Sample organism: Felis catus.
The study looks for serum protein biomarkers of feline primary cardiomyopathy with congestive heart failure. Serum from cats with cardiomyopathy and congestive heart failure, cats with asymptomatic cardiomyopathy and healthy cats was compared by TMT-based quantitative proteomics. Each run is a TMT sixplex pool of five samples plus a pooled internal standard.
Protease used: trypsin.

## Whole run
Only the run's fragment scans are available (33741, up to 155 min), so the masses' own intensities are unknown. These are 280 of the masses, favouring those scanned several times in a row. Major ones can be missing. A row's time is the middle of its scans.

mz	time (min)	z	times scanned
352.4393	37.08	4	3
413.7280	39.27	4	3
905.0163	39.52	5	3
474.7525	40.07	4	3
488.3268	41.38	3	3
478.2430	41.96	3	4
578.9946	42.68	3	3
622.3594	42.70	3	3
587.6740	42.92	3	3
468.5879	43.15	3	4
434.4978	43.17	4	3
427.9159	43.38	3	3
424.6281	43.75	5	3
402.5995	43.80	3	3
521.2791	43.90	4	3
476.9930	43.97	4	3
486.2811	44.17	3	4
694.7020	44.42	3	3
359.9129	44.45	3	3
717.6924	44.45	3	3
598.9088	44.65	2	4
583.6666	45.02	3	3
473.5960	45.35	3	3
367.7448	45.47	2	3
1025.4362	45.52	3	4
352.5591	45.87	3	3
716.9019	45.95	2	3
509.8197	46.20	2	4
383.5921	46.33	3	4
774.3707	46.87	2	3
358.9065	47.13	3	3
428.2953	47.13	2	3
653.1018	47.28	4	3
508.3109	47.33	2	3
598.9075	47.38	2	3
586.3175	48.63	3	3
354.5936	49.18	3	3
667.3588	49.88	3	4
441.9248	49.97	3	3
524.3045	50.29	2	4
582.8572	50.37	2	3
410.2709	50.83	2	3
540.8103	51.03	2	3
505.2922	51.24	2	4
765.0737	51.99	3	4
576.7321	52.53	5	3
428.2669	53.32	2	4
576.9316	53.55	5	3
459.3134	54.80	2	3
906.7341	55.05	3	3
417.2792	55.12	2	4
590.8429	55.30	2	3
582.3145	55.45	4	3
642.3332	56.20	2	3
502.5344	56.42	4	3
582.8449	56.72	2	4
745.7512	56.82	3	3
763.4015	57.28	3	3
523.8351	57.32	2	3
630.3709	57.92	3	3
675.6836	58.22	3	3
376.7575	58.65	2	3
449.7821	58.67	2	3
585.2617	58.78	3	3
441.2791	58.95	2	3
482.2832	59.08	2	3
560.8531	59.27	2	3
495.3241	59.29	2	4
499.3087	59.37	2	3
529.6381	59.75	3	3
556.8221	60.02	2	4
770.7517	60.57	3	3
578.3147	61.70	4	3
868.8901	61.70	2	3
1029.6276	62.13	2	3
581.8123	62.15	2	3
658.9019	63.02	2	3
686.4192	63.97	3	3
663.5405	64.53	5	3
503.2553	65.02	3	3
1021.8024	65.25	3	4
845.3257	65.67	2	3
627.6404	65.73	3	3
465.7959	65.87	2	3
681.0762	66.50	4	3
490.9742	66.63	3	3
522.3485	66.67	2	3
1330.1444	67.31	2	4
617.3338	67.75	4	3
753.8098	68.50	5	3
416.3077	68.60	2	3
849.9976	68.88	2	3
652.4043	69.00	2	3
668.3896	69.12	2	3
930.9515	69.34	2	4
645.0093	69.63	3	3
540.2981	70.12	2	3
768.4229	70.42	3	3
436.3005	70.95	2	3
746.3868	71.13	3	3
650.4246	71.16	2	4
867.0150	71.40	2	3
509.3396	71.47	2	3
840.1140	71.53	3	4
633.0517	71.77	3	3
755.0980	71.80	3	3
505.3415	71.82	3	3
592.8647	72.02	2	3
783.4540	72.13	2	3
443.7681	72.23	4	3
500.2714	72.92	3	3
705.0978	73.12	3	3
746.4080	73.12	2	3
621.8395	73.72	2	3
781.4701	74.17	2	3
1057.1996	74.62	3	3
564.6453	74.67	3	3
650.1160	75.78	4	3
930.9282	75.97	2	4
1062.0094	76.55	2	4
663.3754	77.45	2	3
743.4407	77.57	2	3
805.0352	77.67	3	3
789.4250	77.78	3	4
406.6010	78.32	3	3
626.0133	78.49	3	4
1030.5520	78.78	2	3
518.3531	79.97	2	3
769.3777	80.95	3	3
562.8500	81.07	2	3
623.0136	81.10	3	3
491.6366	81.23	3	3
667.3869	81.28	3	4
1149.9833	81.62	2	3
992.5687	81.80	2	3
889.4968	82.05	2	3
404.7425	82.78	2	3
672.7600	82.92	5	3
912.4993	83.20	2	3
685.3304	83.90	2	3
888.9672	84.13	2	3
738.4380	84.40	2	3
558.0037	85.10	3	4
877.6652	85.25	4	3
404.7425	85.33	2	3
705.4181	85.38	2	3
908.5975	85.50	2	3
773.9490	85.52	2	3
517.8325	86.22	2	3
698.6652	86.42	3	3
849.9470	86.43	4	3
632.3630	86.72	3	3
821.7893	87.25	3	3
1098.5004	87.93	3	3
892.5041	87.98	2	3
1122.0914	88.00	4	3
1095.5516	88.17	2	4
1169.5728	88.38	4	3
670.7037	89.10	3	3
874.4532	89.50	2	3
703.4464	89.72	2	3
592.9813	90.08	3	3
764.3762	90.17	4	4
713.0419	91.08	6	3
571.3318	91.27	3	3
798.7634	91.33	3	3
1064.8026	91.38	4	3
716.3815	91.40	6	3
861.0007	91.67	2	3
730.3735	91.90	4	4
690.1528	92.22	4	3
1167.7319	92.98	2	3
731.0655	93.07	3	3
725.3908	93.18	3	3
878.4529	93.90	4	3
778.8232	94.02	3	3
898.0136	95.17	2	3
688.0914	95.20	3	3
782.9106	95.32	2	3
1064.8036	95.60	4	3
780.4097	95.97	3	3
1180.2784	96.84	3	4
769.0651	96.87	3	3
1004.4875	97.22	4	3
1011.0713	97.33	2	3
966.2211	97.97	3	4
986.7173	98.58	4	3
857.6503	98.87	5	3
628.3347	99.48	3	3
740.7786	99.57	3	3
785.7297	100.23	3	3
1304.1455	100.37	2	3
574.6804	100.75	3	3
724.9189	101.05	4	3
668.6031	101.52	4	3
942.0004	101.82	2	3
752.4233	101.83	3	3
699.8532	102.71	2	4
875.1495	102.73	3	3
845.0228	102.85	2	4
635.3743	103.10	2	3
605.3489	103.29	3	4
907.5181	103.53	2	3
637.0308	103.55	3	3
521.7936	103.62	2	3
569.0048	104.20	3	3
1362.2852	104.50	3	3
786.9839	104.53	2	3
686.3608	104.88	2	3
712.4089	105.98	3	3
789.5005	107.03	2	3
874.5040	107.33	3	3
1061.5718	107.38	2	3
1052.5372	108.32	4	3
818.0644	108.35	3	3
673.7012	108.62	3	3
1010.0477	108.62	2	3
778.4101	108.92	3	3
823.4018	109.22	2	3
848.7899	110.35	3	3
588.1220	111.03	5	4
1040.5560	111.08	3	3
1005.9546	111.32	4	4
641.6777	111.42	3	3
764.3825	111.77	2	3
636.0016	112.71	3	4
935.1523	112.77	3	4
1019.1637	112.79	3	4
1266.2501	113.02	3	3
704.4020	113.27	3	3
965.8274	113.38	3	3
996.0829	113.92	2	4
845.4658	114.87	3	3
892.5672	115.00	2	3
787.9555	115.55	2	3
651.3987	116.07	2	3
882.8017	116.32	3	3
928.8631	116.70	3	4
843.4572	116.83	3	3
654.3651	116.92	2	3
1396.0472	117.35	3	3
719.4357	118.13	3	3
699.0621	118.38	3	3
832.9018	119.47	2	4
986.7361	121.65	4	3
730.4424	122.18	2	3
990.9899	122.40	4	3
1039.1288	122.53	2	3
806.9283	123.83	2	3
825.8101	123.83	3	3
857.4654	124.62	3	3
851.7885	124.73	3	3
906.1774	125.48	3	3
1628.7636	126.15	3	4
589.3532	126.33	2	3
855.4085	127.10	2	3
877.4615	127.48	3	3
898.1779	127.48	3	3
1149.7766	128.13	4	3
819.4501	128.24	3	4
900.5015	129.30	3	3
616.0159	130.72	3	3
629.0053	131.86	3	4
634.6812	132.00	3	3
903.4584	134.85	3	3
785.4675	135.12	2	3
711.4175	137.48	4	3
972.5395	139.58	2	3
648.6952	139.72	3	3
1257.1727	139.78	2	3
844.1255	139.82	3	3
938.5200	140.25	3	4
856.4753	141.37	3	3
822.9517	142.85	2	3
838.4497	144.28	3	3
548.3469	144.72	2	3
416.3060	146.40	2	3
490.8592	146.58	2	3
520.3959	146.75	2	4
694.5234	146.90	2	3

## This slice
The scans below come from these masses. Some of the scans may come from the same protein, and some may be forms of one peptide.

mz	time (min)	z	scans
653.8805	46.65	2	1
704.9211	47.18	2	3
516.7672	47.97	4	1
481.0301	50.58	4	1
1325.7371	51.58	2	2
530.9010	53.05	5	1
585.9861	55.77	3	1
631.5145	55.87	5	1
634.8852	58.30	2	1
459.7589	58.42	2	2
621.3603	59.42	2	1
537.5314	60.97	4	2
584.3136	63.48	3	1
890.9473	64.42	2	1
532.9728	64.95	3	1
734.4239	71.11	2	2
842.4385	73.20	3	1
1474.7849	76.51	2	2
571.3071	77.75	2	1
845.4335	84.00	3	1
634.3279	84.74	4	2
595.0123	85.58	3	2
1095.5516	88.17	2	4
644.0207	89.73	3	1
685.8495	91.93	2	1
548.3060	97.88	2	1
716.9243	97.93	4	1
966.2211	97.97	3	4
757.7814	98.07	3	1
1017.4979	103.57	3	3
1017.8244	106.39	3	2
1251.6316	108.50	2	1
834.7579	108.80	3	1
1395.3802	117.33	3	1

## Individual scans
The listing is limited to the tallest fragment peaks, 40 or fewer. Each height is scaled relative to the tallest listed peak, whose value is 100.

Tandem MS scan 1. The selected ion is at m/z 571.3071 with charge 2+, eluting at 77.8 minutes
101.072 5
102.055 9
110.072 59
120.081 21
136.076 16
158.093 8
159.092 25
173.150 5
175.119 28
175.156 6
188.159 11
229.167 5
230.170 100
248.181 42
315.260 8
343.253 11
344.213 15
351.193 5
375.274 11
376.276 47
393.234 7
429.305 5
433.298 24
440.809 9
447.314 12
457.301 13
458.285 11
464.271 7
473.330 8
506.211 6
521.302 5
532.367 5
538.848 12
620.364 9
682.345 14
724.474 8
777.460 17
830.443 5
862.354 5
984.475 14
First choice: (+229.16)-YAMSWVR
Match confidence: 0.95
From: a variant or close relative of Ig-like domain-containing protein (A0ABI7Y1J8)
Annotated peaks: 136.08 = Imm-Y | 158.09 = y1-17 | 159.09 = Imm-W | 175.12 = y1 | 230.17 = whole tag | 393.23 = b1 | 464.27 = b2 | 682.35 = b4

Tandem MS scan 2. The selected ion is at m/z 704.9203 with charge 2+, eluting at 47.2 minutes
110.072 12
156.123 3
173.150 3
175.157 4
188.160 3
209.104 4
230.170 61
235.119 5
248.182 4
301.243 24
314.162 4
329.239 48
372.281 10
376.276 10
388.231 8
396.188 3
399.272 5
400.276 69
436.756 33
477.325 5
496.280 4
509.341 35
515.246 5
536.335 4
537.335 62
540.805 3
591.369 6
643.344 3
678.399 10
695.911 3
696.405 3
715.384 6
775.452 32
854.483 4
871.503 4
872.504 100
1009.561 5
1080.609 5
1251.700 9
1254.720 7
First choice: (+229.16)-VAHPPSNTK(+229.16)
Match confidence: 0.99
From: Ig-like domain-containing protein (A0ABI7Y1J8)
Annotated peaks: 110.07 = Imm-H | 209.10 = internal AH | 230.17 = whole tag | 235.12 = internal HP | 301.24 = a1 | 329.24 = b1 | 372.28 = a2 | 376.28 = y1 | 388.23 = y5^2+ | 396.19 = internal PPSN | 400.28 = b2 | 436.76 = y6^2+ | 477.33 = y2 | 496.28 = y7-18^2+ | 509.34 = a3 | 537.34 = b3 | 540.81 = y8^2+ | 591.37 = y3 | 678.40 = y4 | 695.91 = precursor-18^2+ | 696.41 = precursor-17^2+ | 775.45 = y5 | 872.50 = y6 | 1009.56 = y7 | 1080.61 = y8

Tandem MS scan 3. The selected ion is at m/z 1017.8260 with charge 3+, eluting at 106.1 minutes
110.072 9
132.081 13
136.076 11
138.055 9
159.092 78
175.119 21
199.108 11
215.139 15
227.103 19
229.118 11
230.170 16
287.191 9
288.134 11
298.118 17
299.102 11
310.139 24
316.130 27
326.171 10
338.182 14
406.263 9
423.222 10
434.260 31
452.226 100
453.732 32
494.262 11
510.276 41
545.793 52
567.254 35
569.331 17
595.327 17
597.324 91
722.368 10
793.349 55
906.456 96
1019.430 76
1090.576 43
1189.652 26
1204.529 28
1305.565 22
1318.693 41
First choice: (+229.16)-GFYPPDIAVEWEITGQPEPEN(+0.98)NYR
Match confidence: 0.98
From: a variant or close relative of Ig-like domain-containing protein (A0ABI7Y1J8)
Annotated peaks: 136.08 = Imm-Y | 159.09 = Imm-W | 175.12 = y1 | 199.11 = internal PE-28 | 215.14 = internal IT | 227.10 = internal PE | 229.12 = internal DI | 230.17 = whole tag | 287.19 = b1 | 288.13 = internal EW-28 | 298.12 = internal EW-18 | 310.14 = internal PPD | 316.13 = internal EW | 326.17 = internal PDI | 338.18 = y2 | 406.26 = a2 | 423.22 = internal PPDI | 434.26 = b2 | 452.23 = y3 | 494.26 = internal PPDIA | 567.25 = y4 | 569.33 = a3 | 597.32 = b3 | 793.35 = y6 | 906.46 = b6 | 1019.43 = y8 | 1090.58 = b8 | 1189.65 = b9 | 1204.53 = y10 | 1305.57 = y11 | 1318.69 = b10

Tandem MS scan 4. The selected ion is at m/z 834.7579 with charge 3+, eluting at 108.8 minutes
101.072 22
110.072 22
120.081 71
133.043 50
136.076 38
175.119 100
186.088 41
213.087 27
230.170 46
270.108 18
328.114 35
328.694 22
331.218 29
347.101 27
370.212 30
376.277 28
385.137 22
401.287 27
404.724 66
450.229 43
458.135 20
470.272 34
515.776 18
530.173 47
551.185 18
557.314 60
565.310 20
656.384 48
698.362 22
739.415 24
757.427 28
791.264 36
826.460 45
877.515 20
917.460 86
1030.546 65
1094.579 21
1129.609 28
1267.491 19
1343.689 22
First choice: (+229.16)-TPEVTC(+57.02)LVVDLGPDDSDVQIT
Match confidence: 0.90
From: Ig-like domain-containing protein (A0ABI7Y1J8)
Annotated peaks: 101.07 = Imm-Q | 133.04 = Imm-C(cam) | 230.17 = whole tag | 270.11 = internal GPD | 328.11 = internal PDD | 331.22 = b1 | 385.14 = internal GPDD | 530.17 = internal PDDSD | 557.31 = b3 | 656.38 = b4 | 739.42 = b5-18 | 757.43 = b5 | 917.46 = b6 | 1030.55 = b7 | 1129.61 = b8

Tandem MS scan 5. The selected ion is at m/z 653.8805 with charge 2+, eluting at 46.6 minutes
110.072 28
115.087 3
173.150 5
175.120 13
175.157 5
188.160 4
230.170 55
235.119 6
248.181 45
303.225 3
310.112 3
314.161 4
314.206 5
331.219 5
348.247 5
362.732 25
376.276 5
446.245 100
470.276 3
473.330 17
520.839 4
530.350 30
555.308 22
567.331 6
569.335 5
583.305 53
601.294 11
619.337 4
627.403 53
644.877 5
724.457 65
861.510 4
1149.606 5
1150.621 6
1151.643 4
First choice: (+229.16)-TDHPPGPK(+229.16)
Match confidence: 0.99
From: Ig-like domain-containing protein (A0ABI7Y1J8)
Annotated peaks: 110.07 = Imm-H | 230.17 = whole tag | 235.12 = internal HP | 303.23 = a1 | 314.21 = y4^2+ | 331.22 = b1 | 362.73 = y5^2+ | 376.28 = y1 | 446.25 = b2 | 473.33 = y2 | 530.35 = y3 | 555.31 = a3 | 583.31 = b3 | 627.40 = y4 | 644.88 = precursor-18^2+ | 724.46 = y5 | 861.51 = y6

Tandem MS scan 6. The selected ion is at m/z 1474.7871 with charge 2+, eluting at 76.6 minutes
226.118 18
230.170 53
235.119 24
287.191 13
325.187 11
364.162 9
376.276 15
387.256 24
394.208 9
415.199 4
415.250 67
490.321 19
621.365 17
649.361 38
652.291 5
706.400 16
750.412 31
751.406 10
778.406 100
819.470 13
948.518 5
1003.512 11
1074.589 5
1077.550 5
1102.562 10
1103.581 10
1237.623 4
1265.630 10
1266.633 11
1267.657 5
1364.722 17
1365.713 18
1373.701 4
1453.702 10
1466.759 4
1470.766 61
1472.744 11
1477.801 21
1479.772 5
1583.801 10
First choice: (+229.16)-GQPHEPQVYVLPPAQEELSENK(+229.16) as its M+1 isotope
Match confidence: 0.99
From: Ig-like domain-containing protein (A0ABI7Y1J8)
Annotated peaks: 226.12 = internal QP | 230.17 = whole tag | 235.12 = internal PH | 287.19 = b1 | 325.19 = internal PQV | 364.16 = internal PHE | 376.28 = y1 | 387.26 = a2 | 394.21 = internal PPAQ | 415.25 = b2 | 490.32 = y2 | 621.37 = a4 | 649.36 = b4 | 652.29 = internal PPAQEE | 706.40 = y4 | 750.41 = a5 | 778.41 = b5 | 819.47 = y5 | 948.52 = y6 | 1003.51 = b7 | 1074.59 = a8 | 1077.55 = y7 | 1102.56 = b8 | 1265.63 = b9 | 1266.63 = b9 13C | 1364.72 = b10 | 1373.70 = y10 | 1470.77 = y11 | 1477.80 = b11

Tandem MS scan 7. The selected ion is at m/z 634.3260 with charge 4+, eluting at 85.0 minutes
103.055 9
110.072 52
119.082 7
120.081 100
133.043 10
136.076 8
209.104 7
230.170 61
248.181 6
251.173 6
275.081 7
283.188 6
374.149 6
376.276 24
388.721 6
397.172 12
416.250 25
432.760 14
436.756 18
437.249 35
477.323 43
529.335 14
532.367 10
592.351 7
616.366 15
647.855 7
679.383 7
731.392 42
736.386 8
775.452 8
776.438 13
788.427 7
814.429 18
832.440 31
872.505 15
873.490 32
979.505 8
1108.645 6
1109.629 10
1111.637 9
First choice: (+229.16)-WLSDTFTC(+57.02)NVAHPPSN(+0.98)TK(+229.16)
Match confidence: 0.99
From: a variant or close relative of Ig-like domain-containing protein (A0ABI7Y1J8)
Annotated peaks: 110.07 = Imm-H | 120.08 = Imm-F | 133.04 = Imm-C(cam) | 209.10 = internal AH | 230.17 = whole tag | 275.08 = internal C(+57.02)N | 374.15 = internal C(+57.02)NV | 376.28 = y1 | 388.72 = y5^2+ | 397.17 = internal PPSN(+0.98) | 416.25 = b1 | 437.25 = y6^2+ | 477.32 = y2 | 529.34 = b2 | 592.35 = y3 | 616.37 = b3 | 647.86 = y10^2+ | 679.38 = y4 | 731.39 = b4 | 776.44 = y5 | 814.43 = b5-18 | 832.44 = b5 | 873.49 = y6 | 979.51 = b6

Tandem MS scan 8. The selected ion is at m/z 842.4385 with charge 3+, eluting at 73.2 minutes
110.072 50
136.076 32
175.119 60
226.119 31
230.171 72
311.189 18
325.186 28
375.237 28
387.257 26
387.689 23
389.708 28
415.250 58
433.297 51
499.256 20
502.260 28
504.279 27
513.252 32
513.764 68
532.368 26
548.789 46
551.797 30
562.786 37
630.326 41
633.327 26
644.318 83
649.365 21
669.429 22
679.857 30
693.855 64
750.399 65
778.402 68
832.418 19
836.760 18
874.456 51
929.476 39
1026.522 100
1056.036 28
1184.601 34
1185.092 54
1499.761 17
First choice: none found

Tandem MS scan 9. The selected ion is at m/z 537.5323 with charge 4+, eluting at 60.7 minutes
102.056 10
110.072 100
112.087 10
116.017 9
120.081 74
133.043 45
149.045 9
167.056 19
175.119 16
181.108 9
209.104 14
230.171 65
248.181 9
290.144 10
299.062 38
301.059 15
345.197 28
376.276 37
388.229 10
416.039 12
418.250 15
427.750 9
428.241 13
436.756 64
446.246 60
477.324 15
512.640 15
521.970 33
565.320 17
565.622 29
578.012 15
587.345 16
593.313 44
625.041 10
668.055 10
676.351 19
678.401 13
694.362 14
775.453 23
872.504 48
Compared with scan 2, the neutral mass is about 738.27 Da heavier. The peaks in common include that scan's y1, y2, y4, y5, y5^2+, y6 and y6^2+.
First choice: (+229.16)-DTFTC(+57.02)NVAHPPSNTK(+229.16)
Match confidence: 0.99
From: a variant or close relative of Ig-like domain-containing protein (A0ABI7Y1J8)
Annotated peaks: 110.07 = Imm-H | 120.08 = Imm-F | 133.04 = Imm-C(cam) | 181.11 = internal AH-28 | 209.10 = internal AH | 230.17 = whole tag | 345.20 = b1 | 376.28 = y1 | 388.23 = y5^2+ | 418.25 = a2 | 427.75 = y6-18^2+ | 436.76 = y6^2+ | 446.25 = b2 | 477.32 = y2 | 565.32 = a3 | 593.31 = b3 | 676.35 = b4-18 | 678.40 = y4 | 694.36 = b4 | 775.45 = y5 | 872.50 = y6

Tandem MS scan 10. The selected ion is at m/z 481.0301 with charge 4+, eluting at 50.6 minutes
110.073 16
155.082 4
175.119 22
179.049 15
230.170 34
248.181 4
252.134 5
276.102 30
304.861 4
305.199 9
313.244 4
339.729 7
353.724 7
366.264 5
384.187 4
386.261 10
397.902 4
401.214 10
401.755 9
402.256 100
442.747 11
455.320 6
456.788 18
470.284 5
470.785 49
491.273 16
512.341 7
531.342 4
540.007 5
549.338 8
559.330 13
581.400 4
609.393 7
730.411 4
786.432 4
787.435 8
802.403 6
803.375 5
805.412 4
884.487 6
First choice: (+229.16)-K(+229.16)TDHPPGPK(+229.16)PC(+57.02)
Match confidence: 0.99
From: Ig-like domain-containing protein (A0ABI7Y1J8)
Annotated peaks: 110.07 = Imm-H | 155.08 = internal PG | 179.05 = y1 | 230.17 = whole tag | 252.13 = internal PPG | 276.10 = y2 | 397.90 = b7^3+ | 402.26 = b3^2+ | 442.75 = y6^2+ | 455.32 = internal PK(+229.16) | 470.79 = b4^2+ | 491.27 = y7^2+ | 512.34 = internal GPK(+229.16) | 549.34 = b9^3+ | 559.33 = b6-17^2+ | 609.39 = internal PGPK(+229.16) | 730.41 = y4 | 787.44 = y5 | 884.49 = y6

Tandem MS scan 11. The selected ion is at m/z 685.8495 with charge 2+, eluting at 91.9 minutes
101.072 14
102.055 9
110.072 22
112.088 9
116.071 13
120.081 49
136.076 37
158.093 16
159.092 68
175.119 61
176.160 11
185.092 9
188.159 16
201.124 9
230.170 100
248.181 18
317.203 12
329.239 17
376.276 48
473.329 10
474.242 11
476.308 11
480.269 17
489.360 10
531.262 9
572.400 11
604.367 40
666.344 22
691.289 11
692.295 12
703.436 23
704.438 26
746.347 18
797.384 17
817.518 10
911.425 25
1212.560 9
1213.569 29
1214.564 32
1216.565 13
First choice: (+229.16)-SYWMNWVR
Match confidence: 0.99
From: Ig-like domain-containing protein (A0ABI7Y1J8)
Annotated peaks: 112.09 = Imm-R-17 | 136.08 = Imm-Y | 158.09 = y1-17 | 159.09 = Imm-W | 175.12 = y1 | 230.17 = whole tag | 317.20 = b1 | 480.27 = b2 | 666.34 = b3 | 797.38 = b4 | 911.43 = b5

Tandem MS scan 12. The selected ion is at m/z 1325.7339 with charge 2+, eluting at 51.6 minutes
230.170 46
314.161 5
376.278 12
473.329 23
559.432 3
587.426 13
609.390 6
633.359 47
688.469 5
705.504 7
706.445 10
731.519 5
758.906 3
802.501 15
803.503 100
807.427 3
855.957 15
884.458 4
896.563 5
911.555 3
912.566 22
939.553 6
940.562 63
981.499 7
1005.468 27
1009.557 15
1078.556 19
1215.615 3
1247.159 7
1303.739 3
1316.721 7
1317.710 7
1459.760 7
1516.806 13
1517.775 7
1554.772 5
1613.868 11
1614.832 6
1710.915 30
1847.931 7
Against scan 10, this peptide measures about 729.36 Da heavier. Moved by the same mass, divided by the ion's charge: that scan's y2 to 1005.47 (y6 here), y4 to 1459.76 (y8 here), y5 to 1516.81 (y9 here), y6 to 1613.87 (y10 here), y6^2+ to 807.43 (y10^2+ here).
First choice: (+229.16)-K(+229.16)TDHPPGPK(+229.16)PC(+57.02)DC(+57.02)PK(+229.16)
Match confidence: 0.99
From: Ig-like domain-containing protein (A0ABI7Y1J8)
Annotated peaks: 230.17 = whole tag | 376.28 = y1 | 473.33 = y2 | 559.43 = a1 | 587.43 = b1 | 609.39 = internal PGPK(+229.16) | 633.36 = y3 | 688.47 = b2 | 706.45 = internal PPGPK(+229.16) | 758.91 = y9^2+ | 803.50 = b3 | 807.43 = y10^2+ | 855.96 = y11^2+ | 912.57 = a4 | 940.56 = b4 | 1005.47 = y6 | 1009.56 = b12^2+ | 1316.72 = precursor-18^2+ | 1459.76 = y8 | 1516.81 = y9 | 1613.87 = y10 | 1710.92 = y11

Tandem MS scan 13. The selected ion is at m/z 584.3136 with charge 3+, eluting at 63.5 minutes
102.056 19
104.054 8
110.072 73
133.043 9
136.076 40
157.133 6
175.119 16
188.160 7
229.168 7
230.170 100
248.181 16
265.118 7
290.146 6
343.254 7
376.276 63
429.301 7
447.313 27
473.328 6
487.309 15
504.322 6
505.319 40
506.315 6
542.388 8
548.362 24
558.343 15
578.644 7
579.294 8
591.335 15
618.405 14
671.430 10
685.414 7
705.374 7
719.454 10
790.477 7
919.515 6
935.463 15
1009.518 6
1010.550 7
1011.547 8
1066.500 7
First choice: (+229.16)-FVDNTEMHTAK(+229.16)
Match confidence: 0.99
From: a variant or close relative of Ig-like domain-containing protein (A0ABI7Y1J8)
Annotated peaks: 102.06 = Imm-E | 104.05 = Imm-M | 110.07 = Imm-H | 230.17 = whole tag | 376.28 = y1 | 429.30 = y2-18 | 447.31 = y2 | 548.36 = y3 | 578.64 = precursor-17^3+ | 591.34 = b3 | 685.41 = y4 | 705.37 = b4 | 935.46 = b6 | 1066.50 = b7

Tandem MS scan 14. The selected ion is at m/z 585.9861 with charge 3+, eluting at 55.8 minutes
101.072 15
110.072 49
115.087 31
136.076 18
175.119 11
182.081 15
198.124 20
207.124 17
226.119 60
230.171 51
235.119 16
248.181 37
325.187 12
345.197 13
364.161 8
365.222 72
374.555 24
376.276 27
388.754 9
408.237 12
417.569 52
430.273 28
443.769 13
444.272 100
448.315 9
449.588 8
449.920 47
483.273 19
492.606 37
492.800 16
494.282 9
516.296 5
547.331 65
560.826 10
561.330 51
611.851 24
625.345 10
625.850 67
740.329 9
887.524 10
First choice: (+229.16)-DK(+229.16)GQPHEPQVY
Match confidence: 0.99
From: Ig-like domain-containing protein (A0ABI7Y1J8)
Annotated peaks: 101.07 = Imm-Q | 110.07 = Imm-H | 136.08 = Imm-Y | 182.08 = y1 | 230.17 = whole tag | 325.19 = internal PQV | 345.20 = b1 | 364.16 = internal PHE | 444.27 = b4^2+ | 492.80 = b5^2+ | 561.33 = b6^2+ | 625.85 = b7^2+

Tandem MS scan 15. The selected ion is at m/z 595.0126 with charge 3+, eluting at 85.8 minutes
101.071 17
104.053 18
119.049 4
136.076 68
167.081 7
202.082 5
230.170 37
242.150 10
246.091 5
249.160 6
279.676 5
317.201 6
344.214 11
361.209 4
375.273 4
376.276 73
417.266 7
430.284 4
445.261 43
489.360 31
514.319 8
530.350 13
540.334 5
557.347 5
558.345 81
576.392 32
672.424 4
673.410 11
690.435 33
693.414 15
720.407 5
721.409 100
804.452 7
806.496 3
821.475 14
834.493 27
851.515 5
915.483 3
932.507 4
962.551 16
First choice: (+229.16)-NTLYLQMNSLK(+229.16)
Match confidence: 0.95
From: Ig-like domain-containing protein (A0ABI7Y1J8)
Annotated peaks: 101.07 = Imm-Q | 104.05 = Imm-M | 136.08 = Imm-Y | 202.08 = internal NS | 230.17 = whole tag | 242.15 = internal LQ | 246.09 = internal MN | 344.21 = b1 | 376.28 = y1 | 417.27 = a2 | 445.26 = b2 | 489.36 = y2 | 530.35 = a3 | 540.33 = b3-18 | 558.35 = b3 | 576.39 = y3 | 672.42 = y4-18 | 673.41 = y4-17 | 690.44 = y4 | 693.41 = a4 | 720.41 = y10^2+ | 721.41 = b4 | 804.45 = y5-17 | 806.50 = a5 | 821.48 = y5 | 834.49 = b5 | 932.51 = y6-17 | 962.55 = b6

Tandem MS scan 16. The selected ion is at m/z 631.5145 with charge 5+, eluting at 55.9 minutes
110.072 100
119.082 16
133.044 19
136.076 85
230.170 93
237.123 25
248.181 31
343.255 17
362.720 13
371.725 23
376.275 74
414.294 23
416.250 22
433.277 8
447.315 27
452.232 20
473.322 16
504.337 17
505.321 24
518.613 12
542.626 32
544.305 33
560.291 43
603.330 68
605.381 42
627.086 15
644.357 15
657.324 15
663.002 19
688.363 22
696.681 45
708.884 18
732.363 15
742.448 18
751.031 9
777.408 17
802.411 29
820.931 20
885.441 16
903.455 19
First choice: (+229.16)-WQSGNTYTC(+57.02)SVSHEALHSHHTQK(+229.16)
Match confidence: 0.99
From: Ig-like domain-containing protein (A0ABI7Y1J8)
Annotated peaks: 110.07 = Imm-H | 133.04 = Imm-C(cam) | 136.08 = Imm-Y | 230.17 = whole tag | 362.72 = y4-18^2+ | 371.73 = y4^2+ | 376.28 = y1 | 416.25 = b1 | 504.34 = y2 | 518.61 = y11^3+ | 544.31 = b2 | 605.38 = y3 | 644.36 = y9^2+ | 663.00 = y15^3+ | 688.36 = b4 | 696.68 = y16^3+ | 708.88 = y10^2+ | 742.45 = y4 | 751.03 = y17^3+ | 777.41 = y11^2+ | 802.41 = b5 | 820.93 = y12^2+ | 885.44 = b6-18 | 903.46 = b6

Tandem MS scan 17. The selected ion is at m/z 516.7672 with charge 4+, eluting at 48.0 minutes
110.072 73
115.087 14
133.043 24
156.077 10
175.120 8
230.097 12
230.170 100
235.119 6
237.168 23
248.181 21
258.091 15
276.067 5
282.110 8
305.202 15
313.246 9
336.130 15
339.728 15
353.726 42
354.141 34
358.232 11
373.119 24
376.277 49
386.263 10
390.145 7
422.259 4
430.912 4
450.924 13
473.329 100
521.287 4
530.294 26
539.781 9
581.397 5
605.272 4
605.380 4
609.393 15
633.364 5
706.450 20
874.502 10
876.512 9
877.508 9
Compared with scan 12, this peptide measures about 586.41 Da lighter. Shared peaks include that scan's y1, y2 and y3. Moved by the same mass: scan 12's b4 to 354.14 (b3 here).
First choice: TDHPPGPK(+229.16)PC(+57.02)DC(+57.02)PK(+229.16)
Match confidence: 0.90
From: Ig-like domain-containing protein (A0ABI7Y1J8)
Annotated peaks: 110.07 = Imm-H | 133.04 = Imm-C(cam) | 230.10 = internal PC(+57.02)-28 | 230.17 = whole tag | 235.12 = internal HP | 237.17 = y2^2+ | 258.09 = internal PC(+57.02) | 276.07 = internal C(+57.02)D | 336.13 = b3-18 | 354.14 = b3 | 373.12 = internal PC(+57.02)D | 376.28 = y1 | 473.33 = y2 | 521.29 = b8-18^2+ | 530.29 = b8^2+ | 605.27 = b6 | 609.39 = internal PGPK(+229.16) | 633.36 = y3 | 706.45 = internal PPGPK(+229.16)

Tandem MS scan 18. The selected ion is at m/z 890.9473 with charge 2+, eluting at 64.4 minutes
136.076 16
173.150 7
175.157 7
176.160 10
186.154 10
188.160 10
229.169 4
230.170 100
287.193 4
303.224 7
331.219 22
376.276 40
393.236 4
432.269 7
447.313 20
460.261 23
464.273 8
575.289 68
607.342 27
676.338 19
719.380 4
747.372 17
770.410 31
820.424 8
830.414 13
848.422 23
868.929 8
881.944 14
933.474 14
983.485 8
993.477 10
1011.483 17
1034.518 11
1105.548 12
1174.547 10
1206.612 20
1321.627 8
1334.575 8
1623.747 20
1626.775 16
First choice: (+229.16)-TEDTATYYC(+57.02)AK(+229.16)
Match confidence: 0.99
From: Ig-like domain-containing protein (A0ABI7Y1J8)
Annotated peaks: 136.08 = Imm-Y | 230.17 = whole tag | 303.22 = a1 | 331.22 = b1 | 376.28 = y1 | 432.27 = a2 | 447.31 = y2 | 460.26 = b2 | 575.29 = b3 | 607.34 = y3 | 676.34 = b4 | 719.38 = a5 | 747.37 = b5 | 770.41 = y4 | 820.42 = a6 | 830.41 = b6-18 | 848.42 = b6 | 881.94 = precursor-18^2+ | 933.47 = y5 | 983.49 = a7 | 993.48 = b7-18 | 1011.48 = b7 | 1034.52 = y6 | 1105.55 = y7 | 1174.55 = b8 | 1206.61 = y8 | 1321.63 = y9 | 1334.58 = b9

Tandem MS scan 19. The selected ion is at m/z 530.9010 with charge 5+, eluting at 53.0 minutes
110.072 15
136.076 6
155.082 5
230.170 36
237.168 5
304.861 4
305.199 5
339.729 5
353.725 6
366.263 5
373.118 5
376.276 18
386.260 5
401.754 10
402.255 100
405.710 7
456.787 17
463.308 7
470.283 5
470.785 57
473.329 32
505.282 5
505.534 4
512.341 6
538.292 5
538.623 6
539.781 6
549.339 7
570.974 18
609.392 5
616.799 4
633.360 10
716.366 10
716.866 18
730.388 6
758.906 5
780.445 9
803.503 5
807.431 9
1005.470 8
The same neutral mass as scan 12, in a different charge state. Recurring here: scan 12's b3, y1, y2, y3, y6, y9^2+ and y10^2+.
First choice: (+229.16)-K(+229.16)TDHPPGPK(+229.16)PC(+57.02)DC(+57.02)PK(+229.16)
Match confidence: 0.99
From: Ig-like domain-containing protein (A0ABI7Y1J8)
Annotated peaks: 110.07 = Imm-H | 155.08 = internal PG | 230.17 = whole tag | 237.17 = y2^2+ | 373.12 = internal PC(+57.02)D | 376.28 = y1 | 402.26 = b3^2+ | 470.79 = b4^2+ | 473.33 = y2 | 512.34 = internal GPK(+229.16) | 538.62 = y10^3+ | 549.34 = b9^3+ | 570.97 = y11^3+ | 609.39 = internal PGPK(+229.16) | 633.36 = y3 | 730.39 = y8^2+ | 758.91 = y9^2+ | 803.50 = b3 | 807.43 = y10^2+ | 1005.47 = y6

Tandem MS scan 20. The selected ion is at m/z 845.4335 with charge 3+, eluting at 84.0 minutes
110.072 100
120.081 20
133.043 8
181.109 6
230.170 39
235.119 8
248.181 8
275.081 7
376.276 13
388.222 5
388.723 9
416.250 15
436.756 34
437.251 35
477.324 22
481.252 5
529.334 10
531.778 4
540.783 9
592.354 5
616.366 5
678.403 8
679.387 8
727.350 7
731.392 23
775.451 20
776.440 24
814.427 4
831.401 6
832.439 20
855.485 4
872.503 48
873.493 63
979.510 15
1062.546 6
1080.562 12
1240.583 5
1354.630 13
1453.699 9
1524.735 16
The same neutral mass as scan 7, at another charge. Recurring here: scan 7's y1, y2, y3, y4, y5, y5^2+, y6 and y6^2+.
First choice: (+229.16)-WLSDTFTC(+57.02)NVAHPPSN(+0.98)TK(+229.16)
Match confidence: 0.90
Not ruled out: (+229.16)-WLSDTFTC(+57.02)NVAHPPSNTK(+229.16) as its M+1 isotope - 0.10
The extra dalton could be deamidation or an isotope peak.
From: a variant or close relative of Ig-like domain-containing protein (A0ABI7Y1J8)
Annotated peaks (top candidate): 110.07 = Imm-H | 120.08 = Imm-F | 133.04 = Imm-C(cam) | 230.17 = whole tag | 235.12 = internal HP | 275.08 = internal C(+57.02)N | 376.28 = y1 | 388.72 = y5^2+ | 416.25 = b1 | 437.25 = y6^2+ | 477.32 = y2 | 529.33 = b2 | 592.35 = y3 | 616.37 = b3 | 679.39 = y4 | 731.39 = b4 | 776.44 = y5 | 814.43 = b5-18 | 831.40 = b12^2+ | 832.44 = b5 | 855.49 = y6-18 | 873.49 = y6 | 979.51 = b6 | 1062.55 = b7-18 | 1080.56 = b7 | 1240.58 = b8 | 1354.63 = b9 | 1453.70 = b10 | 1524.74 = b11

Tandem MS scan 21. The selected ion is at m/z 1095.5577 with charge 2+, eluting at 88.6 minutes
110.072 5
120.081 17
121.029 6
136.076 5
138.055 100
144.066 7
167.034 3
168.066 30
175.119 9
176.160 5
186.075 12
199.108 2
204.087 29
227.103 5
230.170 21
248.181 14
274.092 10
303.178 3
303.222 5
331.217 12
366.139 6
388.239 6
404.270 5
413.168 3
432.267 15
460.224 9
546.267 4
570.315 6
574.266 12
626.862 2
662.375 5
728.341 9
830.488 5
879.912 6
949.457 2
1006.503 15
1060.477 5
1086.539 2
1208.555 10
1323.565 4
First choice: (+229.16)-TTPPQLDSD(+14.02)GTYFVYSR
Match confidence: 0.30
From: Ig-like domain-containing protein (A0ABI7Y1J8), if the peptide is right
Annotated peaks: 120.08 = Imm-F | 136.08 = Imm-Y | 175.12 = y1 | 230.17 = whole tag | 303.22 = a1 | 331.22 = b1 | 404.27 = a2 | 432.27 = b2 | 879.91 = y15^2+ | 1086.54 = precursor-18^2+ | 1208.56 = y10 | 1323.57 = y11

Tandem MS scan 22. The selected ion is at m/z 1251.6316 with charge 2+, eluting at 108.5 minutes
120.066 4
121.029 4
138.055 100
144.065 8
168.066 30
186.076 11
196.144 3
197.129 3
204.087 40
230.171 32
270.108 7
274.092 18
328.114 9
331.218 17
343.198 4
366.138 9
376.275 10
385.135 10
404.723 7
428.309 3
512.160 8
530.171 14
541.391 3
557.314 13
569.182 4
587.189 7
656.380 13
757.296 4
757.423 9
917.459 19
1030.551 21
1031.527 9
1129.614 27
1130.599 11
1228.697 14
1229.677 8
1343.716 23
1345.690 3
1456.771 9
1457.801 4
Same neutral mass as scan 4, in a different charge state and at about the same time. The peaks in common include that scan's b1, b3, b4, b5, b6, b7 and b8.
First choice: (+229.16)-TPEVTC(+57.02)LVVDLGPDDSDVQIT
Match confidence: 0.99
From: Ig-like domain-containing protein (A0ABI7Y1J8)
Annotated peaks: 120.07 = y1 | 230.17 = whole tag | 270.11 = internal GPD | 328.11 = internal PDD | 331.22 = b1 | 343.20 = y3-18 | 385.14 = internal GPDD | 530.17 = internal PDDSD | 557.31 = b3 | 656.38 = b4 | 757.42 = b5 | 917.46 = b6 | 1030.55 = b7 | 1129.61 = b8 | 1228.70 = b9 | 1343.72 = b10 | 1456.77 = b11

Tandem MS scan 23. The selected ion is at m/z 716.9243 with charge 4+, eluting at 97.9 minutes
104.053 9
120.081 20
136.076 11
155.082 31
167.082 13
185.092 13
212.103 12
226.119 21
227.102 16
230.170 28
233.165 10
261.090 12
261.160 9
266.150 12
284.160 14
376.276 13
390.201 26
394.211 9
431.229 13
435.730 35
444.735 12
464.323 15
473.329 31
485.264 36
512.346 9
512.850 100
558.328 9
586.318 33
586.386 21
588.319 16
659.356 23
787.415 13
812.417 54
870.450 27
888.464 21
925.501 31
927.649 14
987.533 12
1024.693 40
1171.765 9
First choice: (+229.16)-C(+57.02)PVPEIPGAPSVFIFPPK(+229.16)PK(+229.16)
Match confidence: 0.90
From: a variant or close relative of Ig-like domain-containing protein (A0ABI7Y1J8)
Annotated peaks: 120.08 = Imm-F | 155.08 = internal PG | 167.08 = internal PS-18 | 185.09 = internal PS | 226.12 = internal PGA | 227.10 = internal PE | 230.17 = whole tag | 233.17 = internal FI-28 | 261.16 = internal FI | 266.15 = internal PSV-18 | 284.16 = internal PSV | 376.28 = y1 | 390.20 = b1 | 431.23 = internal PSVF | 464.32 = y4^2+ | 473.33 = y2 | 512.85 = y5^2+ | 558.33 = a3 | 586.32 = b3 | 586.39 = y6^2+ | 812.42 = b5 | 925.50 = b6 | 1024.69 = y5 | 1171.77 = y6

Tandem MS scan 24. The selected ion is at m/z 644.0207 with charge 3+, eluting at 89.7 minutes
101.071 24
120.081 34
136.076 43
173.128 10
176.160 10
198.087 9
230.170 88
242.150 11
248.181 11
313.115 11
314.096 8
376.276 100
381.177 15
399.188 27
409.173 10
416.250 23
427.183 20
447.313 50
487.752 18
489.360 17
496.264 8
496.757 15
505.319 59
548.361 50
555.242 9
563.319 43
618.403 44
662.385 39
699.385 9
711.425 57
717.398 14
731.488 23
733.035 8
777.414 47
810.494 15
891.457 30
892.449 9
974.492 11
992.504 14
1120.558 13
First choice: (+229.16)-WFVDNTQVYTAK(+229.16)
Match confidence: 0.99
From: Ig-like domain-containing protein (A0ABI7Y1J8)
Annotated peaks: 101.07 = Imm-Q | 120.08 = Imm-F | 136.08 = Imm-Y | 230.17 = whole tag | 376.28 = y1 | 416.25 = b1 | 447.31 = y2 | 548.36 = y3 | 563.32 = b2 | 662.39 = b3 | 711.43 = y4 | 777.41 = b4 | 810.49 = y5 | 891.46 = b5 | 974.49 = b6-18 | 992.50 = b6 | 1120.56 = b7

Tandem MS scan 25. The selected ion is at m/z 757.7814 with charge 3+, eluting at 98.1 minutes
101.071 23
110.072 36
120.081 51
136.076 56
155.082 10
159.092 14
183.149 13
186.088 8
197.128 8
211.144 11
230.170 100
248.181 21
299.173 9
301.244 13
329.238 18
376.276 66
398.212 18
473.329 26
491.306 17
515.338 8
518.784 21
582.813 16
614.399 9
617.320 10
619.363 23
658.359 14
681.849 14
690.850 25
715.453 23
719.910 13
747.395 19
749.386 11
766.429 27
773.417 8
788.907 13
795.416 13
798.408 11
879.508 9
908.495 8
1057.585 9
First choice: (+229.16)-VVSVLPIVHQDWLTGK(+229.16) + a sodium ion in place of a proton (+21.982 Da) (site open)
Match confidence: 0.25
From: a variant or close relative of Ig-like domain-containing protein (A0ABI7Y1J8), if the peptide is right
Annotated peaks: 101.07 = Imm-Q | 110.07 = Imm-H | 159.09 = Imm-W | 230.17 = whole tag | 301.24 = a1 | 329.24 = b1 | 376.28 = y1 | 515.34 = b3 | 614.40 = b4 | 719.91 = b11^2+

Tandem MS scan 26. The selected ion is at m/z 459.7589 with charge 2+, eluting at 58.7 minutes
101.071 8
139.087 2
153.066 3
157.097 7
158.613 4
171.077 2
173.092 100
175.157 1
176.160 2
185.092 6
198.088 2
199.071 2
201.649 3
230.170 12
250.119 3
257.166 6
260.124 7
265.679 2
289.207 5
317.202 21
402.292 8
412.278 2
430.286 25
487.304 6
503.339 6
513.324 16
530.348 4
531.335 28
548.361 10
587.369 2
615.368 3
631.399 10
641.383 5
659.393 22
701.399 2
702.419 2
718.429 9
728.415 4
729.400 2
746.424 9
First choice: (+229.16)-SLTQSPG
Match confidence: 0.95
From: Ig-like domain-containing protein (A0ABI7Y1J8)
Annotated peaks: 101.07 = Imm-Q | 157.10 = internal SP-28 | 173.09 = y2 | 185.09 = internal SP | 230.17 = whole tag | 260.12 = y3 | 289.21 = a1 | 317.20 = b1 | 402.29 = a2 | 412.28 = b2-18 | 430.29 = b2 | 503.34 = a3 | 513.32 = b3-18 | 531.34 = b3 | 631.40 = a4 | 641.38 = b4-18 | 659.39 = b4 | 718.43 = a5 | 728.42 = b5-18 | 729.40 = b5-17 | 746.42 = b5

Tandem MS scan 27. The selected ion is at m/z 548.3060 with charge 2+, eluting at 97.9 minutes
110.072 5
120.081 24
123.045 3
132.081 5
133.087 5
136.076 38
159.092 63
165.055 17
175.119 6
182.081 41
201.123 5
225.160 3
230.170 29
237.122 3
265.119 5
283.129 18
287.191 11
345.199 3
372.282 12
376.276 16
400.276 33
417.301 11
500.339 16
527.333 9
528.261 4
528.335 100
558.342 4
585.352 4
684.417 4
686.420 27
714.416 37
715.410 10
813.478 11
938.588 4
First choice: (+229.16)-GLQWVTY
Match confidence: 0.99
From: a variant or close relative of Ig-like domain-containing protein (A0ABI7Y1J8)
Annotated peaks: 136.08 = Imm-Y | 159.09 = Imm-W | 182.08 = y1 | 201.12 = internal VT | 230.17 = whole tag | 265.12 = y2-18 | 283.13 = y2 | 287.19 = b1 | 372.28 = a2 | 400.28 = b2 | 500.34 = a3 | 528.34 = b3 | 686.42 = a4 | 714.42 = b4 | 813.48 = b5

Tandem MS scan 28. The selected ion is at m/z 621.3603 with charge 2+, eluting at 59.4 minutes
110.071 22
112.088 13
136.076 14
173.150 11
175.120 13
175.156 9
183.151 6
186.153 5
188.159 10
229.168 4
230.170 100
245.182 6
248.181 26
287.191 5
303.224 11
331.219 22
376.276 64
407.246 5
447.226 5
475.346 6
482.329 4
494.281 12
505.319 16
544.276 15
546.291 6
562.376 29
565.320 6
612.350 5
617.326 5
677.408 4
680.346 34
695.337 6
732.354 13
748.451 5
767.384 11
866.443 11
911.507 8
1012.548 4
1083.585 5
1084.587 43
First choice: (+229.16)-TYADSVK(+229.16)
Match confidence: 0.99
From: a variant or close relative of Ig-like domain-containing protein (A0ABI7Y1J8)
Annotated peaks: 136.08 = Imm-Y | 230.17 = whole tag | 303.22 = a1 | 331.22 = b1 | 376.28 = y1 | 475.35 = y2 | 494.28 = b2 | 562.38 = y3 | 565.32 = b3 | 612.35 = precursor-18^2+ | 677.41 = y4 | 680.35 = b4 | 748.45 = y5 | 767.38 = b5 | 866.44 = b6 | 911.51 = y6

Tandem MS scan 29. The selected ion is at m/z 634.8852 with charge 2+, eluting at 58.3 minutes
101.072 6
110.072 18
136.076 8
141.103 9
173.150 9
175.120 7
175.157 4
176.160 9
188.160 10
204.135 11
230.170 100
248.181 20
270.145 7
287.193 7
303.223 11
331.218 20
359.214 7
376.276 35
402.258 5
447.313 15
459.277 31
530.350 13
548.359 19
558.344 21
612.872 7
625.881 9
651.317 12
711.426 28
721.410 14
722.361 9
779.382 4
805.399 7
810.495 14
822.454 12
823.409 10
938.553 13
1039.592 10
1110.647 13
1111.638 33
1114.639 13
Compared with scan 24, the neutral mass is about 661.28 Da lighter. Recurring here: scan 24's y1, y2, y3, y4 and y5. Shifted by that mass: scan 24's b6 to 331.22 (b1 here), b7 to 459.28 (b2 here).
First choice: (+229.16)-TQVYTAK(+229.16)
Match confidence: 0.99
From: Ig-like domain-containing protein (A0ABI7Y1J8)
Annotated peaks: 101.07 = Imm-Q | 136.08 = Imm-Y | 230.17 = whole tag | 303.22 = a1 | 331.22 = b1 | 376.28 = y1 | 447.31 = y2 | 459.28 = b2 | 530.35 = a3 | 548.36 = y3 | 558.34 = b3 | 625.88 = precursor-18^2+ | 711.43 = y4 | 721.41 = b4 | 810.50 = y5 | 822.45 = b5 | 938.55 = y6

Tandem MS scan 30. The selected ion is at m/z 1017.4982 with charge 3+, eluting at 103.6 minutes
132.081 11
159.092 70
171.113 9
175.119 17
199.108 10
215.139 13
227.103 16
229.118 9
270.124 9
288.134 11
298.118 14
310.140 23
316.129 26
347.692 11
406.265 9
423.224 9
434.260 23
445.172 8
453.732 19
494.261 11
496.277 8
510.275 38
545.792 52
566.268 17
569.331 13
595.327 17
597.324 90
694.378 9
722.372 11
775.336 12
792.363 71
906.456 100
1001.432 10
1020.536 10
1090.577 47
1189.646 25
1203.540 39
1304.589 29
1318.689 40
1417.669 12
Against scan 3, this peptide measures about 0.98 Da lighter. Recurring here: that scan's b2, b3, b6, b8, b9, b10 and y1. Shifted by that mass: that scan's y4 to 566.27, y6 to 792.36, y10 to 1203.54, y11 to 1304.59.
First choice: (+229.16)-GFYPPDIAVEWEITGQPEPENNYR
Match confidence: 0.99
From: a variant or close relative of Ig-like domain-containing protein (A0ABI7Y1J8)
Annotated peaks: 159.09 = Imm-W | 171.11 = internal AV | 175.12 = y1 | 199.11 = internal PE-28 | 215.14 = internal IT | 227.10 = internal PE | 229.12 = internal DI | 288.13 = internal EW-28 | 298.12 = internal EW-18 | 310.14 = internal PPD | 316.13 = internal EW | 406.27 = a2 | 423.22 = internal PPDI | 434.26 = b2 | 445.17 = internal EWE | 494.26 = internal PPDIA | 496.28 = internal PDIAV | 566.27 = y4 | 569.33 = a3 | 597.32 = b3 | 694.38 = b4 | 775.34 = y6-17 | 792.36 = y6 | 906.46 = b6 | 1001.43 = y8-17 | 1090.58 = b8 | 1189.65 = b9 | 1203.54 = y10 | 1304.59 = y11 | 1318.69 = b10 | 1417.67 = y12

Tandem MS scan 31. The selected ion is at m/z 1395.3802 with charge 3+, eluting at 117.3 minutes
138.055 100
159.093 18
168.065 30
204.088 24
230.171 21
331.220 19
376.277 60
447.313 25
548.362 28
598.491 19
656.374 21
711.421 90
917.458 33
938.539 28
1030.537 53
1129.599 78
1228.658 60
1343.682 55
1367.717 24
Relative to scan 4, this peptide measures about 1681.87 Da heavier. The peaks in common include that scan's b1, b4, b6, b7 and b8.
First choice: (+229.16)-TPEVTC(+57.02)LVVDLGPDDSDVQITWFVDNTQVYTAK(+229.16)
Match confidence: 0.90
From: Ig-like domain-containing protein (A0ABI7Y1J8)
Annotated peaks: 159.09 = Imm-W | 230.17 = whole tag | 331.22 = b1 | 376.28 = y1 | 447.31 = y2 | 548.36 = y3 | 656.37 = b4 | 711.42 = y4 | 917.46 = b6 | 938.54 = y6 | 1030.54 = b7 | 1129.60 = b8 | 1228.66 = b9 | 1343.68 = b10 | 1367.72 = y10

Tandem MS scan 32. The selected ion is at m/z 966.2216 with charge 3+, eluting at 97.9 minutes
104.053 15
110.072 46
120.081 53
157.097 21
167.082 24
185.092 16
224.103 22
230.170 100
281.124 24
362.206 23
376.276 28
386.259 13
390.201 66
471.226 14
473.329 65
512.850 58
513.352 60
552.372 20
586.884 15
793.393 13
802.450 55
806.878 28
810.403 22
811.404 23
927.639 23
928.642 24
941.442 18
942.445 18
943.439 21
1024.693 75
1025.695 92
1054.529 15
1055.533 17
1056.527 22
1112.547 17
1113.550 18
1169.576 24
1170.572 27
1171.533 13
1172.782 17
First choice: (+229.16)-C(+57.02)PPPEMLGGPSIFIFPPK(+229.16)PK(+229.16)
Match confidence: 0.90
From: Ig-like domain-containing protein (A0ABI7Y1J8)
Annotated peaks: 104.05 = Imm-M | 120.08 = Imm-F | 230.17 = whole tag | 362.21 = a1 | 376.28 = y1 | 390.20 = b1 | 471.23 = internal PEML | 473.33 = y2 | 512.85 = y5^2+ | 513.35 = y5^2+ 13C | 552.37 = internal PPK(+229.16) | 810.40 = b5 | 811.40 = b5 13C | 927.64 = y4 | 928.64 = y4 13C | 941.44 = b6 | 942.45 = b6 13C | 943.44 = b6 13C2 | 1024.69 = y5 | 1025.70 = y5 13C | 1054.53 = b7 | 1055.53 = b7 13C | 1056.53 = b7 13C2

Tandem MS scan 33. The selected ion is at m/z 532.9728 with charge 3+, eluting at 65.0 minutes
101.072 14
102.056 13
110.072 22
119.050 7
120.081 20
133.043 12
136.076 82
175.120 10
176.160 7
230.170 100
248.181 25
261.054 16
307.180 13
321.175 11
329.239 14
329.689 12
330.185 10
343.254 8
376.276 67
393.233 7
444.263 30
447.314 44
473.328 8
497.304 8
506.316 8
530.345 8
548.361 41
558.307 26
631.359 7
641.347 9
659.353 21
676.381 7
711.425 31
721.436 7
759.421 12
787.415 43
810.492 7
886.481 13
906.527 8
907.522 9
Compared with scan 29, this peptide measures about 328.14 Da heavier. The peaks in common include that scan's y1, y2, y3, y4 and y5. Shifted by that mass: that scan's b1 to 659.35 (b4 here), b2 to 787.42 (b5 here), b3 to 886.48 (b6 here).
First choice: (+229.16)-VDNTQVYTAK(+229.16)
Match confidence: 0.99
From: Ig-like domain-containing protein (A0ABI7Y1J8)
Annotated peaks: 101.07 = Imm-Q | 136.08 = Imm-Y | 230.17 = whole tag | 329.24 = b1 | 376.28 = y1 | 444.26 = b2 | 447.31 = y2 | 530.35 = y3-18 | 548.36 = y3 | 558.31 = b3 | 631.36 = a4 | 641.35 = b4-18 | 659.35 = b4 | 711.43 = y4 | 759.42 = a5 | 787.42 = b5 | 810.49 = y5 | 886.48 = b6

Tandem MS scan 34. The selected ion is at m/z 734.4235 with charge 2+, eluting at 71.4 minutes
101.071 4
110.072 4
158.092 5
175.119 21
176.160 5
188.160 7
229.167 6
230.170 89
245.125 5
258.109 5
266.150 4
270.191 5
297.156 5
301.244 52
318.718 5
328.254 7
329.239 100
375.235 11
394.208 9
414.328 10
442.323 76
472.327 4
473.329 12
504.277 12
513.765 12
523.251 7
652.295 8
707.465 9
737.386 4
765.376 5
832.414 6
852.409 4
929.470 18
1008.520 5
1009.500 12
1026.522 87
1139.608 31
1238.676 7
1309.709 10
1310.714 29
First choice: (+229.16)-VLPPAQEELSR
Match confidence: 0.99
From: a variant or close relative of Ig-like domain-containing protein (A0ABI7Y1J8)
Annotated peaks: 101.07 = Imm-Q | 158.09 = y1-17 | 175.12 = y1 | 230.17 = whole tag | 245.13 = y2-17 | 258.11 = internal QE | 266.15 = internal PPA | 297.16 = internal PAQ | 301.24 = a1 | 329.24 = b1 | 375.24 = y3 | 394.21 = internal PPAQ | 414.33 = a2 | 442.32 = b2 | 504.28 = y4 | 513.77 = y9^2+ | 523.25 = internal PPAQE | 652.30 = internal PPAQEE | 707.47 = b5 | 832.41 = y7 | 929.47 = y8 | 1008.52 = y9-18 | 1009.50 = y9-17 | 1026.52 = y9 | 1139.61 = y10

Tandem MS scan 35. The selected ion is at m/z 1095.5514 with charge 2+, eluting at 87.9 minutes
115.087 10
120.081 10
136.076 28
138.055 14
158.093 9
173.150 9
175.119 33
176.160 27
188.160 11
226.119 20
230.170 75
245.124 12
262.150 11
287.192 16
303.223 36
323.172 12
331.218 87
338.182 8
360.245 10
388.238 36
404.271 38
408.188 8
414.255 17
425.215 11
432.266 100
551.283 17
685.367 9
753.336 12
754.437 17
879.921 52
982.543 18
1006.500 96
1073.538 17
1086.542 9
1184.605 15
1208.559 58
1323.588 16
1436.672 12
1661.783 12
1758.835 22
First choice: no confident match

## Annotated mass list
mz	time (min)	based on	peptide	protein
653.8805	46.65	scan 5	(+229.16)-TDHPPGPK(+229.16)	Ig-like domain-containing protein (A0ABI7Y1J8)
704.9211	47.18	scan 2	(+229.16)-VAHPPSNTK(+229.16)	Ig-like domain-containing protein (A0ABI7Y1J8)
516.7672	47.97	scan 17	TDHPPGPK(+229.16)PC(+57.02)DC(+57.02)PK(+229.16)	Ig-like domain-containing protein (A0ABI7Y1J8)
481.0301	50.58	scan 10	(+229.16)-K(+229.16)TDHPPGPK(+229.16)PC(+57.02)	Ig-like domain-containing protein (A0ABI7Y1J8)
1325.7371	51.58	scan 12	(+229.16)-K(+229.16)TDHPPGPK(+229.16)PC(+57.02)DC(+57.02)PK(+229.16)	Ig-like domain-containing protein (A0ABI7Y1J8)
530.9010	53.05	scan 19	(+229.16)-K(+229.16)TDHPPGPK(+229.16)PC(+57.02)DC(+57.02)PK(+229.16)	Ig-like domain-containing protein (A0ABI7Y1J8)
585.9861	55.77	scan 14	(+229.16)-DK(+229.16)GQPHEPQVY	Ig-like domain-containing protein (A0ABI7Y1J8)
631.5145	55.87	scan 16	(+229.16)-WQSGNTYTC(+57.02)SVSHEALHSHHTQK(+229.16)	Ig-like domain-containing protein (A0ABI7Y1J8)
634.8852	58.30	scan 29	(+229.16)-TQVYTAK(+229.16)	Ig-like domain-containing protein (A0ABI7Y1J8)
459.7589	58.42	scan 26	(+229.16)-SLTQSPG	Ig-like domain-containing protein (A0ABI7Y1J8)
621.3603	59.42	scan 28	(+229.16)-TYADSVK(+229.16)	a variant or close relative of Ig-like domain-containing protein (A0ABI7Y1J8)
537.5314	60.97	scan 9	(+229.16)-DTFTC(+57.02)NVAHPPSNTK(+229.16)	a variant or close relative of Ig-like domain-containing protein (A0ABI7Y1J8)
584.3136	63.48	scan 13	(+229.16)-FVDNTEMHTAK(+229.16)	a variant or close relative of Ig-like domain-containing protein (A0ABI7Y1J8)
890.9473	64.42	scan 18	(+229.16)-TEDTATYYC(+57.02)AK(+229.16)	Ig-like domain-containing protein (A0ABI7Y1J8)
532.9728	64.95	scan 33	(+229.16)-VDNTQVYTAK(+229.16)	Ig-like domain-containing protein (A0ABI7Y1J8)
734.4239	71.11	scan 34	(+229.16)-VLPPAQEELSR	a variant or close relative of Ig-like domain-containing protein (A0ABI7Y1J8)
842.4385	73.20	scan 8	unknown	-
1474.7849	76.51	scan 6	(+229.16)-GQPHEPQVYVLPPAQEELSENK(+229.16) as its M+1 isotope	Ig-like domain-containing protein (A0ABI7Y1J8)
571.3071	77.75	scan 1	(+229.16)-YAMSWVR	a variant or close relative of Ig-like domain-containing protein (A0ABI7Y1J8)
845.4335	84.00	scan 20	(+229.16)-WLSDTFTC(+57.02)NVAHPPSN(+0.98)TK(+229.16)	a variant or close relative of Ig-like domain-containing protein (A0ABI7Y1J8)
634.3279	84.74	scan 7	(+229.16)-WLSDTFTC(+57.02)NVAHPPSN(+0.98)TK(+229.16)	a variant or close relative of Ig-like domain-containing protein (A0ABI7Y1J8)
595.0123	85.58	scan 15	(+229.16)-NTLYLQMNSLK(+229.16)	Ig-like domain-containing protein (A0ABI7Y1J8)
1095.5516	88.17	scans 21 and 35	(+229.16)-TTPPQLDSD(+14.02)GTYFVYSR (only a guess)	Ig-like domain-containing protein (A0ABI7Y1J8), if the peptide is right
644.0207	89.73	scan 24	(+229.16)-WFVDNTQVYTAK(+229.16)	Ig-like domain-containing protein (A0ABI7Y1J8)
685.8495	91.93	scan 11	(+229.16)-SYWMNWVR	Ig-like domain-containing protein (A0ABI7Y1J8)
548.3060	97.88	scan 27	(+229.16)-GLQWVTY	a variant or close relative of Ig-like domain-containing protein (A0ABI7Y1J8)
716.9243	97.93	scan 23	(+229.16)-C(+57.02)PVPEIPGAPSVFIFPPK(+229.16)PK(+229.16)	a variant or close relative of Ig-like domain-containing protein (A0ABI7Y1J8)
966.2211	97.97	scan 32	(+229.16)-C(+57.02)PPPEMLGGPSIFIFPPK(+229.16)PK(+229.16)	Ig-like domain-containing protein (A0ABI7Y1J8)
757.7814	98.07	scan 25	(+229.16)-VVSVLPIVHQDWLTGK(+229.16), carrying a sodium ion in place of a proton (+21.982 Da) at an undetermined site (only a guess)	a variant or close relative of Ig-like domain-containing protein (A0ABI7Y1J8), if the peptide is right
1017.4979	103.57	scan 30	(+229.16)-GFYPPDIAVEWEITGQPEPENNYR	a variant or close relative of Ig-like domain-containing protein (A0ABI7Y1J8)
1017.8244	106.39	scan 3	(+229.16)-GFYPPDIAVEWEITGQPEPEN(+0.98)NYR	a variant or close relative of Ig-like domain-containing protein (A0ABI7Y1J8)
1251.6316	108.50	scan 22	(+229.16)-TPEVTC(+57.02)LVVDLGPDDSDVQIT	Ig-like domain-containing protein (A0ABI7Y1J8)
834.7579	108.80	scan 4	(+229.16)-TPEVTC(+57.02)LVVDLGPDDSDVQIT	Ig-like domain-containing protein (A0ABI7Y1J8)
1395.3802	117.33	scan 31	(+229.16)-TPEVTC(+57.02)LVVDLGPDDSDVQITWFVDNTQVYTAK(+229.16)	Ig-like domain-containing protein (A0ABI7Y1J8)

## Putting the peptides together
- Scans 1, 2, 3, 4, 5, 6, 7, 9, 10, 11, 12, 13, 14, 15, 16, 17, 18, 19, 20, 22, 23, 24, 26, 27, 28, 29, 30, 31, 32, 33 and 34: 27 peptides of Ig-like domain-containing protein (A0ABI7Y1J8) or of its close relatives. Scans 21 and 25 may belong here too.